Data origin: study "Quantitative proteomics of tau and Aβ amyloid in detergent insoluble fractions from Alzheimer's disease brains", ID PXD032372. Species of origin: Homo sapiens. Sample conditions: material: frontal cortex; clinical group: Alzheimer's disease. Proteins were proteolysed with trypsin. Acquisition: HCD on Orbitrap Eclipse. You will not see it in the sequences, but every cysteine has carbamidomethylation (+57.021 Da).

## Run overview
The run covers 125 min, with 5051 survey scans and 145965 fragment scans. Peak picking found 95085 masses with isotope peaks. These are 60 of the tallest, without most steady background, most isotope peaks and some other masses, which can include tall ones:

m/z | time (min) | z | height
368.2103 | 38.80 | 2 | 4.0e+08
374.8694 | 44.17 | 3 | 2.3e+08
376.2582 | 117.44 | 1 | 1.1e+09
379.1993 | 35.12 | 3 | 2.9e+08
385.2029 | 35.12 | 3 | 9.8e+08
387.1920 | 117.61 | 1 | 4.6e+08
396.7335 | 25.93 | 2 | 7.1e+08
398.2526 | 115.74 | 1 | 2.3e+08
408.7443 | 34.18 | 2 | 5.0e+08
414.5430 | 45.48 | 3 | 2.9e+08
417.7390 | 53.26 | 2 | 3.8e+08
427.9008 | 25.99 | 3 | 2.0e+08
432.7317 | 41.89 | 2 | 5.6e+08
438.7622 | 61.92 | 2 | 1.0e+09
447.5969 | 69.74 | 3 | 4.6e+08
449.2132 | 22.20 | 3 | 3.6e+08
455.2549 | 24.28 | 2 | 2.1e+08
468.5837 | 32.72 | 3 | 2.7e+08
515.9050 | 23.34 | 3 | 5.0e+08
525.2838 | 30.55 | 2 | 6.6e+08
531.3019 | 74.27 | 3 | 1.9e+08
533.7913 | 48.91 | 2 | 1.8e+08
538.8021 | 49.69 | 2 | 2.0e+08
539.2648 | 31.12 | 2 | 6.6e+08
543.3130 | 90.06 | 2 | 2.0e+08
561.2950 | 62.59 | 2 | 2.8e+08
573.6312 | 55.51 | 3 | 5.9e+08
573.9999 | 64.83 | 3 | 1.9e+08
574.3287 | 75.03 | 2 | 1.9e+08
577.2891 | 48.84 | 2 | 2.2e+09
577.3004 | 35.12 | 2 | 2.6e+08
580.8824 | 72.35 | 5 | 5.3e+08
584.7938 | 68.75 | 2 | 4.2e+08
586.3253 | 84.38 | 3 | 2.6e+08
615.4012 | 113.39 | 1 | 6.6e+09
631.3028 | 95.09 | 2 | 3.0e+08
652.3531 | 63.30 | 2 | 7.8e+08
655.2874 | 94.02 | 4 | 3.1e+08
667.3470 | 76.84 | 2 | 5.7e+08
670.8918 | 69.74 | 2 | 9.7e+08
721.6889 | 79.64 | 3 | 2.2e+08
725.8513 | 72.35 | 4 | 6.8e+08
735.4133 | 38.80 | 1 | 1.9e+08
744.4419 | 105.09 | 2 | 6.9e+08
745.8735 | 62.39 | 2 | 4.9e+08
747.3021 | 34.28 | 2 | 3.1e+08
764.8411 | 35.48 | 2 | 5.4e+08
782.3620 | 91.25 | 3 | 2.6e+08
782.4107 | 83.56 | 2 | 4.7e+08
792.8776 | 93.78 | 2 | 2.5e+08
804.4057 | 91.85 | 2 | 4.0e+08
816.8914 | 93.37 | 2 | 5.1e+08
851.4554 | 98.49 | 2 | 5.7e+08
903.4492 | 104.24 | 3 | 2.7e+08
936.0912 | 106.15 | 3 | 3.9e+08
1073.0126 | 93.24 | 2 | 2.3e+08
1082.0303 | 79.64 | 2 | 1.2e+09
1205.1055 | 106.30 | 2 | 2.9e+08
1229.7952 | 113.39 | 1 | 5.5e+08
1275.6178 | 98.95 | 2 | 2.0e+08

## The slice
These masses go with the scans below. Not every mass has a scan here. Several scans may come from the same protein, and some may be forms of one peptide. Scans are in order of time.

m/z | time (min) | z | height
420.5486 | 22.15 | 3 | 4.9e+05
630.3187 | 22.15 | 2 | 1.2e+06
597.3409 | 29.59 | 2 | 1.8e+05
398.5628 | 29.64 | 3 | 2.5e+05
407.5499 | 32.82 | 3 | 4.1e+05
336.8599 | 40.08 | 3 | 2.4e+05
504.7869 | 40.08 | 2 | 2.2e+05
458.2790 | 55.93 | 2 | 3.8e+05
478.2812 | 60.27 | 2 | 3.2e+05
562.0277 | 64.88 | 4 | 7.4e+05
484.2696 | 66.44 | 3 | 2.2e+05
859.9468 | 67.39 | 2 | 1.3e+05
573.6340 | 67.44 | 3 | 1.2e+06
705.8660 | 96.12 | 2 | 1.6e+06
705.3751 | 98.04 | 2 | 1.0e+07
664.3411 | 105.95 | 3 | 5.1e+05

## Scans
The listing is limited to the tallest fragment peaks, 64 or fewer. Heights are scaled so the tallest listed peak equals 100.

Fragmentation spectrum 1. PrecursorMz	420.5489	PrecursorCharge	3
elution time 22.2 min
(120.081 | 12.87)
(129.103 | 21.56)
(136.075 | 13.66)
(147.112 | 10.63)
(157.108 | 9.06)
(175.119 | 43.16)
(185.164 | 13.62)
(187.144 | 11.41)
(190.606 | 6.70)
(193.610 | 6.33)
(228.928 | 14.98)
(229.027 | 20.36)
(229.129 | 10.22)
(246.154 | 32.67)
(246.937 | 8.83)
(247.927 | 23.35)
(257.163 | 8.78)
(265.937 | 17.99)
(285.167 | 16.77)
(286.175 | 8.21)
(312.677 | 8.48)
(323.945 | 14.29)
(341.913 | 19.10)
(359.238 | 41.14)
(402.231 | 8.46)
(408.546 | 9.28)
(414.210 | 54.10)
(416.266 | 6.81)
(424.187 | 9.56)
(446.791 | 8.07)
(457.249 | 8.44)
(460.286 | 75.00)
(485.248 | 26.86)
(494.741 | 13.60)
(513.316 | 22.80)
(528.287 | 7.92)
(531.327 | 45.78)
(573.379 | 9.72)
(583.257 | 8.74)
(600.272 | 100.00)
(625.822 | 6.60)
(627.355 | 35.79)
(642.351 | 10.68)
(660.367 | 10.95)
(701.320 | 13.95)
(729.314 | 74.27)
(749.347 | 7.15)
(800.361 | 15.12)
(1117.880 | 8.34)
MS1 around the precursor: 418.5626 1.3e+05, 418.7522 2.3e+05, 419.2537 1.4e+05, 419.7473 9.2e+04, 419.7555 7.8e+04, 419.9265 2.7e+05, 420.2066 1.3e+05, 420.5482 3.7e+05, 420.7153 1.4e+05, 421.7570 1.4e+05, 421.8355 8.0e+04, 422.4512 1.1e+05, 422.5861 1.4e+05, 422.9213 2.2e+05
Ion assignments:
| m/z | ion |
|---|---|
| 157.108 | y1-H2O |
| 175.119 | y1 |
| 229.129 | y2-NH3 |
| 246.154 | y2 |
| 257.163 | y5-H2O++ |
| 285.167 | b2 |
| 286.175 | internal ATL |
| 359.238 | y3 |
| 414.210 | b3 |
| 457.249 | a4 |
| 460.286 | y4 |
| 485.248 | b4 |
| 513.316 | y5-H2O |
| 531.327 | y5 |
| 583.257 | b5-NH3 |
| 600.272 | b5 |
| 642.351 | y6-H2O |
| 660.367 | y6 |
| 701.320 | a6 |
| 729.314 | b6 |
| 800.361 | b7 |
Match: RQEADEATLAR (prob. 99%)

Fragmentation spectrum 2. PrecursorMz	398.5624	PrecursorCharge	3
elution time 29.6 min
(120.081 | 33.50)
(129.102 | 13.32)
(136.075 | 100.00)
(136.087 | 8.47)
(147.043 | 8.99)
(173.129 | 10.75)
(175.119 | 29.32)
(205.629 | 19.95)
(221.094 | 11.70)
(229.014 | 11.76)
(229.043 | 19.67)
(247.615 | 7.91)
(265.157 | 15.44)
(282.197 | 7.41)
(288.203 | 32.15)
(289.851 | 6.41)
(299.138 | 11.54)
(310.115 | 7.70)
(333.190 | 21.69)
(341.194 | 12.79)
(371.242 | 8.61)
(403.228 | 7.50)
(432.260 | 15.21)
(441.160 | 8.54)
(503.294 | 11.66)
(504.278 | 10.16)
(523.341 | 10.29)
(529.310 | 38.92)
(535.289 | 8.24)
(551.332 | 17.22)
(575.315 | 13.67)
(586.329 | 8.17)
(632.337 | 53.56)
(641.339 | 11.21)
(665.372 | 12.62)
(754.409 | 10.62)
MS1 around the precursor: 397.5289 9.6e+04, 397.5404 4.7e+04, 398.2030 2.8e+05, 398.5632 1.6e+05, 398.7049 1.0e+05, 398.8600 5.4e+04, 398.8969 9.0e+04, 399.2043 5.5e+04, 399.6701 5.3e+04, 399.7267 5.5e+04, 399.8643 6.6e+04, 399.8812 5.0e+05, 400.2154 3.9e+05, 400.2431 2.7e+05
Ion assignments:
| m/z | ion |
|---|---|
| 175.119 | y1 |
| 265.157 | y5++ |
| 333.190 | y3 |
| 341.194 | b3 |
| 432.260 | y4 |
| 529.310 | y5 |
| 551.332 | b5 |
| 665.372 | b6 |
Match: SRPPLNPVSAR (prob. 99%)
Probably mixed in: YGATDLR/2 at m/z 398.20, with b2 221.094, y2 288.203, y3 403.228, y4 504.278, y5 575.315, y6 632.337

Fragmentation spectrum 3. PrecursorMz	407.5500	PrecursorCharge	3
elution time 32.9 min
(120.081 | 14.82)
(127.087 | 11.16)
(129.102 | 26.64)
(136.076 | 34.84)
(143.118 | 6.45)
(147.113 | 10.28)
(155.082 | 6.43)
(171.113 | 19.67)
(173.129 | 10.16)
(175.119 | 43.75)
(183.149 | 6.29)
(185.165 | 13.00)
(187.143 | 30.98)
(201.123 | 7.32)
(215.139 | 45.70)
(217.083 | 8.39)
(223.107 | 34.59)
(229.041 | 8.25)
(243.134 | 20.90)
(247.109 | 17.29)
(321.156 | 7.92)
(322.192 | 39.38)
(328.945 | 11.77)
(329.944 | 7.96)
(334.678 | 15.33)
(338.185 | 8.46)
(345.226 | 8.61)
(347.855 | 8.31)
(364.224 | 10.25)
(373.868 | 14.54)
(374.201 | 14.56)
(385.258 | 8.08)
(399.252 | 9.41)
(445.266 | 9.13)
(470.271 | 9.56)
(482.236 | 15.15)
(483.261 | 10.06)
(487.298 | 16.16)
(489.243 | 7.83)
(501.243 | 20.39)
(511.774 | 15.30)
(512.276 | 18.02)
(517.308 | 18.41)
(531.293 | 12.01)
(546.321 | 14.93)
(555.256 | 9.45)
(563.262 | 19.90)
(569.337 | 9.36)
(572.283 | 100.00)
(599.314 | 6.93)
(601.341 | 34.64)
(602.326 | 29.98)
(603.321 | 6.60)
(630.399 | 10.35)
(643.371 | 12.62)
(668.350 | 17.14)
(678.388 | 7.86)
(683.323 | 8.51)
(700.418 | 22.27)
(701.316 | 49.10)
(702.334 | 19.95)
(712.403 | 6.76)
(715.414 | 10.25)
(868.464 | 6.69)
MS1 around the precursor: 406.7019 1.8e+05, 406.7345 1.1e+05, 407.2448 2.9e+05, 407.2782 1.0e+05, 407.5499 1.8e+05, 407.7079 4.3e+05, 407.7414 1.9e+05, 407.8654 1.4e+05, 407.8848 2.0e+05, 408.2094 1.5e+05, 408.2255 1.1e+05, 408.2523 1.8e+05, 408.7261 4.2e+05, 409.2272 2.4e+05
Ion assignments:
| m/z | ion |
|---|---|
| 171.113 | a2 |
| 175.119 | y1 |
| 334.678 | y6++ |
| 345.226 | y3 |
| 373.868 | y11+++ |
| 374.201 | y11+++ iso1 |
| 483.261 | y9++ |
| 511.774 | y10++ |
| 512.276 | y10++ iso1 |
| 531.293 | y5 |
| 668.350 | y6 |
| 868.464 | y8 |
Match: TPGPSLHADAVR (prob. 90%)

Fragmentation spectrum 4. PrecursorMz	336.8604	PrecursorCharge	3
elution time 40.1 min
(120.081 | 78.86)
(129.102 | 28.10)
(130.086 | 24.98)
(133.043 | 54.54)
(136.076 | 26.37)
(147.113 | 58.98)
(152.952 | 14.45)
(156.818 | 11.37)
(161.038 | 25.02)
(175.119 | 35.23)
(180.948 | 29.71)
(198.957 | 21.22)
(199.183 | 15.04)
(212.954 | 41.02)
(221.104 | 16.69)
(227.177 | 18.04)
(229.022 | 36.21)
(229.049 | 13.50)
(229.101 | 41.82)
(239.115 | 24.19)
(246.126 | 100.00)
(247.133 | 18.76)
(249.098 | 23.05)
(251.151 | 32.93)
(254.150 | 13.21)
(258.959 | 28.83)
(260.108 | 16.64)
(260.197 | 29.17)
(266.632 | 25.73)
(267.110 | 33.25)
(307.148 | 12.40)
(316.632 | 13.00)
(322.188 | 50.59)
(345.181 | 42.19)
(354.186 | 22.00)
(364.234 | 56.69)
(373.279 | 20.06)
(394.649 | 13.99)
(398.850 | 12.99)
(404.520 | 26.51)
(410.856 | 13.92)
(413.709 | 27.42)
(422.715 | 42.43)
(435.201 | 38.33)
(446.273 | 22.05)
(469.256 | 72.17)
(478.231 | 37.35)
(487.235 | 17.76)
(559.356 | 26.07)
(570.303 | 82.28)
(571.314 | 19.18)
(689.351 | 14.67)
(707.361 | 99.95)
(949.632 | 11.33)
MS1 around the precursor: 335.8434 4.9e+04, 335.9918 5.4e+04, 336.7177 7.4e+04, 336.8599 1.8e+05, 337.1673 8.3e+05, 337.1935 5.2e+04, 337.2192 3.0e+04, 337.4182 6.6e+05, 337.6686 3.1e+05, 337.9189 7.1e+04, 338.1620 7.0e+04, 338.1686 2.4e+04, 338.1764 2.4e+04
Ion assignments:
| m/z | ion |
|---|---|
| 129.102 | y1-H2O |
| 130.086 | y1-NH3 |
| 133.043 | imm C(cam) |
| 147.113 | y1 |
| 251.151 | b2 |
| 266.632 | y5++ |
| 307.148 | y2 |
| 364.234 | b3 |
| 435.201 | y4 |
Match: LHLLPGACK (prob. 90%)

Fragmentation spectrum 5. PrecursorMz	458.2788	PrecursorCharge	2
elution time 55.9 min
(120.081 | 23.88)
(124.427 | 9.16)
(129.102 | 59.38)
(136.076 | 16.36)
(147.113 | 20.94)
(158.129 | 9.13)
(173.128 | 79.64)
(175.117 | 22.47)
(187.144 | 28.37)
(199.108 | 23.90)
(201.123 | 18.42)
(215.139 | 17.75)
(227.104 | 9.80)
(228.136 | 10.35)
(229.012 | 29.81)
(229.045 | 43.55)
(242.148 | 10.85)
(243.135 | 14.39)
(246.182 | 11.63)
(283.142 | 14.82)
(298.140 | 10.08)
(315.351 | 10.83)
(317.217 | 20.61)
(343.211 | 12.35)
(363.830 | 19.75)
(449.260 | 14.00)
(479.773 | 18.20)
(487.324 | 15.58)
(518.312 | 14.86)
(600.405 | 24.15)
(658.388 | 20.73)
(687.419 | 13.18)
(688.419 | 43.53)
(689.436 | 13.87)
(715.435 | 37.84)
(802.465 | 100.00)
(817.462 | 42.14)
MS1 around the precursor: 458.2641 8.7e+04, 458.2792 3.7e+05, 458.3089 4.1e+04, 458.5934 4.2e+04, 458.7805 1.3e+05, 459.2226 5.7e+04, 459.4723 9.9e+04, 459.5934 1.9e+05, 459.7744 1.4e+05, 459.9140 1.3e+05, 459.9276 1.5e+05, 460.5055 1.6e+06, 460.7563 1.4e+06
Ion assignments:
| m/z | ion |
|---|---|
| 129.102 | y1-H2O |
| 147.113 | y1 |
| 173.128 | a2 |
| 201.123 | b2 |
| 242.148 | internal GLA |
| 246.182 | y2 |
| 298.140 | b3-H2O |
| 317.217 | y3 |
| 487.324 | y5 |
| 600.405 | y6 |
| 715.435 | y7 |
| 802.465 | y8 |
Match: ISDLGLAVK (prob. 99%)

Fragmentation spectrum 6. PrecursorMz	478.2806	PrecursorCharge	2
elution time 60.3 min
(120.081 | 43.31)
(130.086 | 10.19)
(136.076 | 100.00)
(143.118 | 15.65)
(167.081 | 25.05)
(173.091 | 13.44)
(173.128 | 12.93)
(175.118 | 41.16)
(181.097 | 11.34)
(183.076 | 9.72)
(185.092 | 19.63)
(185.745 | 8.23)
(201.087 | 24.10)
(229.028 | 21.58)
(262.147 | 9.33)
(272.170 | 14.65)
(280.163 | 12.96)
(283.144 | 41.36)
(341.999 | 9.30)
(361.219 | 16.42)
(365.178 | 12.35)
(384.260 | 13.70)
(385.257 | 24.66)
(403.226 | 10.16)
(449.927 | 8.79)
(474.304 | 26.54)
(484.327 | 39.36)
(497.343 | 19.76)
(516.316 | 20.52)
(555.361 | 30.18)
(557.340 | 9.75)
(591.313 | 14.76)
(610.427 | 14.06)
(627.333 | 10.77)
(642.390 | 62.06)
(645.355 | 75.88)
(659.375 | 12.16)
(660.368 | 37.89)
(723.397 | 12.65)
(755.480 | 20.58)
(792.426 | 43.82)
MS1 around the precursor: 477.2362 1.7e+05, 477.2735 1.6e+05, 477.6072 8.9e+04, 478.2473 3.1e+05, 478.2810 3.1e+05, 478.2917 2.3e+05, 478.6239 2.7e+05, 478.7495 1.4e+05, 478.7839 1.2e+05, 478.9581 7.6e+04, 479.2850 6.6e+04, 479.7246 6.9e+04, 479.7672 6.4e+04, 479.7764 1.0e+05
Ion assignments:
| m/z | ion |
|---|---|
| 173.091 | a2 |
| 175.118 | y1 |
| 183.076 | b2-H2O |
| 201.087 | b2 |
| 272.170 | y2 |
| 385.257 | y3 |
| 484.327 | y4 |
| 555.361 | y5 |
| 642.390 | y6 |
| 755.480 | y7 |
Match: EALSAVLPR (prob. 99%)

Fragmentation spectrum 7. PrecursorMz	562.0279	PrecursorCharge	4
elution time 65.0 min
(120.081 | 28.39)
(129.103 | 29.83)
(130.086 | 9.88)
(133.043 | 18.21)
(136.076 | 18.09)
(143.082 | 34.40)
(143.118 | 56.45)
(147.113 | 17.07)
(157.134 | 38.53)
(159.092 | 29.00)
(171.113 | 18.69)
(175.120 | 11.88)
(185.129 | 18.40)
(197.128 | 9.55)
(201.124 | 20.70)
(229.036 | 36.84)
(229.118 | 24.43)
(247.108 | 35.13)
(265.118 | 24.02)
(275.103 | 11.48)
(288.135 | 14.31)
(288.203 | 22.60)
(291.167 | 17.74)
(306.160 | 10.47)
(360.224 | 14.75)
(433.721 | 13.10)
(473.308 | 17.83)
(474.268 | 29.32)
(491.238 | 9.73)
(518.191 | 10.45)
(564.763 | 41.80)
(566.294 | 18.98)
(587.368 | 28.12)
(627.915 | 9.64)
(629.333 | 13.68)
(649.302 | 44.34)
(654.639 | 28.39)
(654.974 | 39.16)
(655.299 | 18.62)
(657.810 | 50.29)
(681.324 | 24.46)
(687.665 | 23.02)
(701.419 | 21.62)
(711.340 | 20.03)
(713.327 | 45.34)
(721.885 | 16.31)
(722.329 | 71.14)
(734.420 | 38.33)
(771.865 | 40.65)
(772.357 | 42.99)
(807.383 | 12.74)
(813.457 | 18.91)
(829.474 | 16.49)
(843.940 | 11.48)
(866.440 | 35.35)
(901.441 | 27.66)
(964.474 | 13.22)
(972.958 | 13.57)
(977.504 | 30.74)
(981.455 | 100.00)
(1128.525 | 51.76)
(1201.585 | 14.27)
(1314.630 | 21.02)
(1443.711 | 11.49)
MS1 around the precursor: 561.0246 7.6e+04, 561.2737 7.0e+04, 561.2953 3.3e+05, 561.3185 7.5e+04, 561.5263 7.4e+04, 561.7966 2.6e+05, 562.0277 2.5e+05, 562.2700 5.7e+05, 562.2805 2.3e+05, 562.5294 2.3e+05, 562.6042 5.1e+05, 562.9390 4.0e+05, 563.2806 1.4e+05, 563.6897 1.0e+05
Ion assignments:
| m/z | ion |
|---|---|
| 120.081 | imm F |
| 133.043 | imm C(cam) |
| 157.134 | a2 |
| 175.120 | y1 |
| 185.129 | b2 |
| 288.203 | y2 |
| 474.268 | y4 |
| 654.639 | y16+++ |
| 654.974 | y16+++ iso1 |
| 687.665 | y17+++ |
| 711.340 | y18+++ |
| 721.885 | y12++ |
| 734.420 | y6 |
| 901.441 | y15++ |
| 977.504 | y8 |
| 981.455 | y16++ |
| 1201.585 | y10 |
Match: IAVCDEDKLSHNEFIGEIR (prob. 99%)
Probably mixed in: EYQDLLNVK/2 at m/z 561.29, with y1 147.113, y3 360.224, y4 473.308, y6 701.419, y7 829.474

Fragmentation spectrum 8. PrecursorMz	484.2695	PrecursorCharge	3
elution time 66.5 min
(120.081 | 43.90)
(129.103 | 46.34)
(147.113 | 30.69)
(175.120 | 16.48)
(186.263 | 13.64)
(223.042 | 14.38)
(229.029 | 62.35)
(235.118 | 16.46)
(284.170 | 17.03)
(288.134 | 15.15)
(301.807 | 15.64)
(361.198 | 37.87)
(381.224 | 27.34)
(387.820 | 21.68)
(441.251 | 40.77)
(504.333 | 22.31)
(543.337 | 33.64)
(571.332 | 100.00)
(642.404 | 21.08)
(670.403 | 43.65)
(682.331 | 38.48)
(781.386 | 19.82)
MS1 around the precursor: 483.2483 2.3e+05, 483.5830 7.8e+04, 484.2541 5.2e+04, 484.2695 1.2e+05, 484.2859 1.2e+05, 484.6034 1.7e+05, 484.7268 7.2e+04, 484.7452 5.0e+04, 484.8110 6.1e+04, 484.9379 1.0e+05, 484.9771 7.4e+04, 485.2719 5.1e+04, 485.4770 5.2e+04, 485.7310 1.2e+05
Ion assignments:
| m/z | ion |
|---|---|
| 120.081 | imm F |
| 129.103 | y1-H2O |
| 147.113 | y1 |
| 235.118 | internal PH |
| 284.170 | y2 |
| 361.198 | b3 |
| 381.224 | y3 |
| 543.337 | a5 |
| 571.332 | b5 |
| 670.403 | b6 |
| 682.331 | y5 |
| 781.386 | y6 |
Match: RFGPLVVDWPHK (prob. 99%)

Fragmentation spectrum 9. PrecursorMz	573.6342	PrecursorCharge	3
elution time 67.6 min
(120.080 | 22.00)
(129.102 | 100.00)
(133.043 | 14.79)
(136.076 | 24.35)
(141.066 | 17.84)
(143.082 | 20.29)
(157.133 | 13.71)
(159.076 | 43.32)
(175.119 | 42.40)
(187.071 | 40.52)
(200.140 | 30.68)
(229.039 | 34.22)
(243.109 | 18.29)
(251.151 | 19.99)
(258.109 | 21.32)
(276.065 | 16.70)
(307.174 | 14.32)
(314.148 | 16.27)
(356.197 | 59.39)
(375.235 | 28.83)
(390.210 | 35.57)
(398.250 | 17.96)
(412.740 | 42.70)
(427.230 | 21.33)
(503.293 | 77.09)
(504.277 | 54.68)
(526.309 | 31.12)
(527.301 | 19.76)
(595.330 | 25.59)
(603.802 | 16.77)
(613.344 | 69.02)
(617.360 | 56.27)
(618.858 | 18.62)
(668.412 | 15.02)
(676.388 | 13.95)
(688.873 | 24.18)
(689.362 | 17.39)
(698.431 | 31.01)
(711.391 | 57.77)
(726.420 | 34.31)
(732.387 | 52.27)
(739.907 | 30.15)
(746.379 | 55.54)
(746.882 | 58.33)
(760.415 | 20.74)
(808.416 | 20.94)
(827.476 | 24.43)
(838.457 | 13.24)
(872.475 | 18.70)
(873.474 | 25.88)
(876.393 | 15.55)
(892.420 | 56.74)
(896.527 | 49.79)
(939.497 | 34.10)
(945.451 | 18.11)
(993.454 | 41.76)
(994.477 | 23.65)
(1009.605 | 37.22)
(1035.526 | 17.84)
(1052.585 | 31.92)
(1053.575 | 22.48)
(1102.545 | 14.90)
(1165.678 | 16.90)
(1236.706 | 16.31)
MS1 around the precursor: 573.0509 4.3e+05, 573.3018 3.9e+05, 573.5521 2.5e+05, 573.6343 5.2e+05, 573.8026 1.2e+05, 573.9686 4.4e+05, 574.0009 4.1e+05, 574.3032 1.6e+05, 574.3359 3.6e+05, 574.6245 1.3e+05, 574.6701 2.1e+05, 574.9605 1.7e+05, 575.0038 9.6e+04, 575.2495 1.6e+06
Ion assignments:
| m/z | ion |
|---|---|
| 133.043 | imm C(cam) |
| 175.119 | y1 |
| 307.174 | b5++ |
| 375.235 | y3 |
| 398.250 | b3 |
| 504.277 | y4 |
| 526.309 | b4 |
| 595.330 | b5-H2O |
| 613.344 | b5 |
| 617.360 | y5 |
| 698.431 | a6 |
| 726.420 | b6 |
| 732.387 | y6 |
| 827.476 | b7 |
| 892.420 | y7 |
Match: RQLQSLTCDLESLR (prob. 99%)
Probably mixed in: KLNQALLDLHALGSAR/3 at m/z 574.00, with y4 390.210, y5 503.293, b6 668.412, y7 711.391, y9 939.497, b9 1009.605, y10 1052.585, y12 1236.706

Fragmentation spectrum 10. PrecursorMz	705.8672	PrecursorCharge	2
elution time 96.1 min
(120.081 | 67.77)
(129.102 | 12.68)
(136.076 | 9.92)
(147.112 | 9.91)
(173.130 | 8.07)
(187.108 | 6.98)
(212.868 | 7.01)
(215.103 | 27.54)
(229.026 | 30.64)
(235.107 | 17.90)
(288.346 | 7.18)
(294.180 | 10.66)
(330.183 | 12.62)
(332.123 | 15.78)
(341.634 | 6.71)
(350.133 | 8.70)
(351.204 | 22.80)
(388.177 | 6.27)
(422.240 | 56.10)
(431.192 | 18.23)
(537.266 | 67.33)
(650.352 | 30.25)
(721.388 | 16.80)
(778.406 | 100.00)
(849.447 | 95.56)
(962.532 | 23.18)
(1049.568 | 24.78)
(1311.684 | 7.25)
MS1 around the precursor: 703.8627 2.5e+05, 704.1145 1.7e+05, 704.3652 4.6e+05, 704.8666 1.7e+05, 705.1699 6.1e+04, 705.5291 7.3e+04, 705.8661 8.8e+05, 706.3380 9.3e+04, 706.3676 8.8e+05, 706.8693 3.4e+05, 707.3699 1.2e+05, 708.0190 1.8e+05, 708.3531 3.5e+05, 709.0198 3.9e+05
Ion assignments:
| m/z | ion |
|---|---|
| 120.081 | imm F |
| 129.102 | y1-H2O |
| 147.112 | y1 |
| 187.108 | a2 |
| 215.103 | b2 |
| 235.107 | internal FS |
| 294.180 | y2 |
| 332.123 | internal DFS-H2O |
| 350.133 | internal DFS |
| 351.204 | y3 |
| 422.240 | y4 |
| 431.192 | b4-H2O |
| 537.266 | y5 |
| 650.352 | y6 |
| 721.388 | y7 |
| 778.406 | y8 |
| 849.447 | y9 |
| 962.532 | y10 |
| 1049.568 | y11 |
Match: VDFSLAGALN[Deamidated]AGFK (prob. 99%)

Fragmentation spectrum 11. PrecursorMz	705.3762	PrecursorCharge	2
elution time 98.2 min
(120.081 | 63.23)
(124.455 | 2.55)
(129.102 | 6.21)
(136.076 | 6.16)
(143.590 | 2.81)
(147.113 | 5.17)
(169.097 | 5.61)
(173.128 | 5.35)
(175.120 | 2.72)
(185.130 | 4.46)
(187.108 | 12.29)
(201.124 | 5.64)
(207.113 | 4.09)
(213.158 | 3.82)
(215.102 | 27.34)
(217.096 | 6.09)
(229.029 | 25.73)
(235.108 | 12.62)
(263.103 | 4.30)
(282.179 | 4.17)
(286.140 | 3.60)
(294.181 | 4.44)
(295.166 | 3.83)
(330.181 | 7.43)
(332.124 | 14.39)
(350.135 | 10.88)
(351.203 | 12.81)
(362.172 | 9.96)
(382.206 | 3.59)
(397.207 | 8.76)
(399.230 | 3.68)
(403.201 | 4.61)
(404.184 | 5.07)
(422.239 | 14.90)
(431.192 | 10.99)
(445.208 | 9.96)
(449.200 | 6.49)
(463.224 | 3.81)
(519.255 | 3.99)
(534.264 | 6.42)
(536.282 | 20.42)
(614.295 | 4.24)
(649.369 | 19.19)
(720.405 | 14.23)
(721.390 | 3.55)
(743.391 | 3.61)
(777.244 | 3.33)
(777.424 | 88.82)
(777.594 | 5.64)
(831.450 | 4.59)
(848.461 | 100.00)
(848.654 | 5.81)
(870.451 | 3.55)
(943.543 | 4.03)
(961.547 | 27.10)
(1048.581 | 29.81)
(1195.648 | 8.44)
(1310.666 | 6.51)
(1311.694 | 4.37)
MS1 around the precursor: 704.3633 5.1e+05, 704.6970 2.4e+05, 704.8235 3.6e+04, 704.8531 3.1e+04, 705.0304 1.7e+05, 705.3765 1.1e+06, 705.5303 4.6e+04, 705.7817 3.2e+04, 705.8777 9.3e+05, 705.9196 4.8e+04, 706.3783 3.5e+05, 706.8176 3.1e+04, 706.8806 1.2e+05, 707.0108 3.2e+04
Relative to scan 10, this peptide measures about 0.98 Da lighter. Recurring here: that scan's b2, y1, y2, y3 and y4. Moved by the same mass: scan 10's y5 to 536.282, y6 to 649.369, y7 to 720.405, y8 to 777.424, y9 to 848.461.
Ion assignments:
| m/z | ion |
|---|---|
| 120.081 | imm F |
| 129.102 | y1-H2O |
| 147.113 | y1 |
| 173.128 | internal SL-CO |
| 185.130 | internal LA |
| 187.108 | a2 |
| 201.124 | internal SL |
| 207.113 | internal FS-CO |
| 215.102 | b2 |
| 217.096 | internal FS-H2O |
| 235.108 | internal FS |
| 263.103 | internal DF |
| 294.181 | y2 |
| 332.124 | internal DFS-H2O |
| 350.135 | internal DFS |
| 351.203 | y3 |
| 362.172 | b3 |
| 422.239 | y4 |
| 431.192 | b4-H2O |
| 449.200 | b4 |
| 519.255 | y5-NH3 |
| 536.282 | y5 |
| 649.369 | y6 |
| 720.405 | y7 |
| 777.424 | y8 |
| 848.461 | y9 |
| 961.547 | y10 |
| 1048.581 | y11 |
| 1195.648 | y12 |
| 1310.666 | y13 |
Match: VDFSLAGALNAGFK (prob. 99%)

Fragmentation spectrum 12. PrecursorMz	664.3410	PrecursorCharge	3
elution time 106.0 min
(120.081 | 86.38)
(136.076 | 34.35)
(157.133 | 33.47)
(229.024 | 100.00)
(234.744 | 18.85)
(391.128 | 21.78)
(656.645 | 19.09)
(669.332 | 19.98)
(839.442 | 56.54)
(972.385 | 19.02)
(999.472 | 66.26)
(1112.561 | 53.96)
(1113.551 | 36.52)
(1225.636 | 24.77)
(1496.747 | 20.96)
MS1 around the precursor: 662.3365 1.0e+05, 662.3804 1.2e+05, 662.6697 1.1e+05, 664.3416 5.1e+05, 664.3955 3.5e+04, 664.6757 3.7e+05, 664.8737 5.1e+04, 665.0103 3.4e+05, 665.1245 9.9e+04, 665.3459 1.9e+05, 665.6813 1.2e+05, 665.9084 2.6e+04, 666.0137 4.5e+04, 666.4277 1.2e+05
Ion assignments:
| m/z | ion |
|---|---|
| 120.081 | imm F |
| 136.076 | imm Y |
| 157.133 | a2 |
| 669.332 | y5 |
| 839.442 | y7 |
| 999.472 | y8 |
| 1112.561 | y9 |
| 1225.636 | y10 |
| 1496.747 | y13 |
Match: ALFYAAEILCGLEDLHR (prob. 90%)

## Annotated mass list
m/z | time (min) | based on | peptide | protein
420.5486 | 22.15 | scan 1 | RQEADEATLAR | GFAP
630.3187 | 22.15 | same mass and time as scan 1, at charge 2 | RQEADEATLAR | GFAP
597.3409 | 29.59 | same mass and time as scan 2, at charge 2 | SRPPLNPVSAR | SPIRE1
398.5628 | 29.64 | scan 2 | SRPPLNPVSAR | SPIRE1
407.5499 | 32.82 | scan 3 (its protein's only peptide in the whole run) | TPGPSLHADAVR | PCDHGC3 (rests on one peptide)
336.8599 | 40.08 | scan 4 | LHLLPGACK | DOC2A
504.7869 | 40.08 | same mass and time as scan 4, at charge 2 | LHLLPGACK | DOC2A
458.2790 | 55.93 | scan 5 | ISDLGLAVK | GRK5
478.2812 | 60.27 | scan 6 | EALSAVLPR | PDE2A
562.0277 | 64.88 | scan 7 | IAVCDEDKLSHNEFIGEIR | DOC2A
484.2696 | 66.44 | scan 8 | RFGPLVVDWPHK | CPEB2 (or a close relative)
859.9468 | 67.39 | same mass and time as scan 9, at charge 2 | RQLQSLTCDLESLR | GFAP
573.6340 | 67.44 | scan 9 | RQLQSLTCDLESLR | GFAP
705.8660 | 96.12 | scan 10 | VDFSLAGALN[Deamidated]AGFK | GFAP
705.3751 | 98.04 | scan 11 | VDFSLAGALNAGFK | GFAP
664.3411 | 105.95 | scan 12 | ALFYAAEILCGLEDLHR | GRK5

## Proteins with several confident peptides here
- Scans 1, 9, 10 and 11: 3 peptides of Glial fibrillary acidic protein (GFAP, P14136). These scans cover residues 50-63, 173-183 and 287-300 of its 432 residues.
- Scans 4 and 7: 2 peptides of Double C2-like domain-containing protein alpha (DOC2A, Q14183). These scans cover residues 131-139 and 177-195 of its 400 residues.
- Scans 5 and 12: 2 peptides of G protein-coupled receptor kinase 5 (GRK5, P34947). These scans cover residues 288-304 and 327-335 of its 590 residues.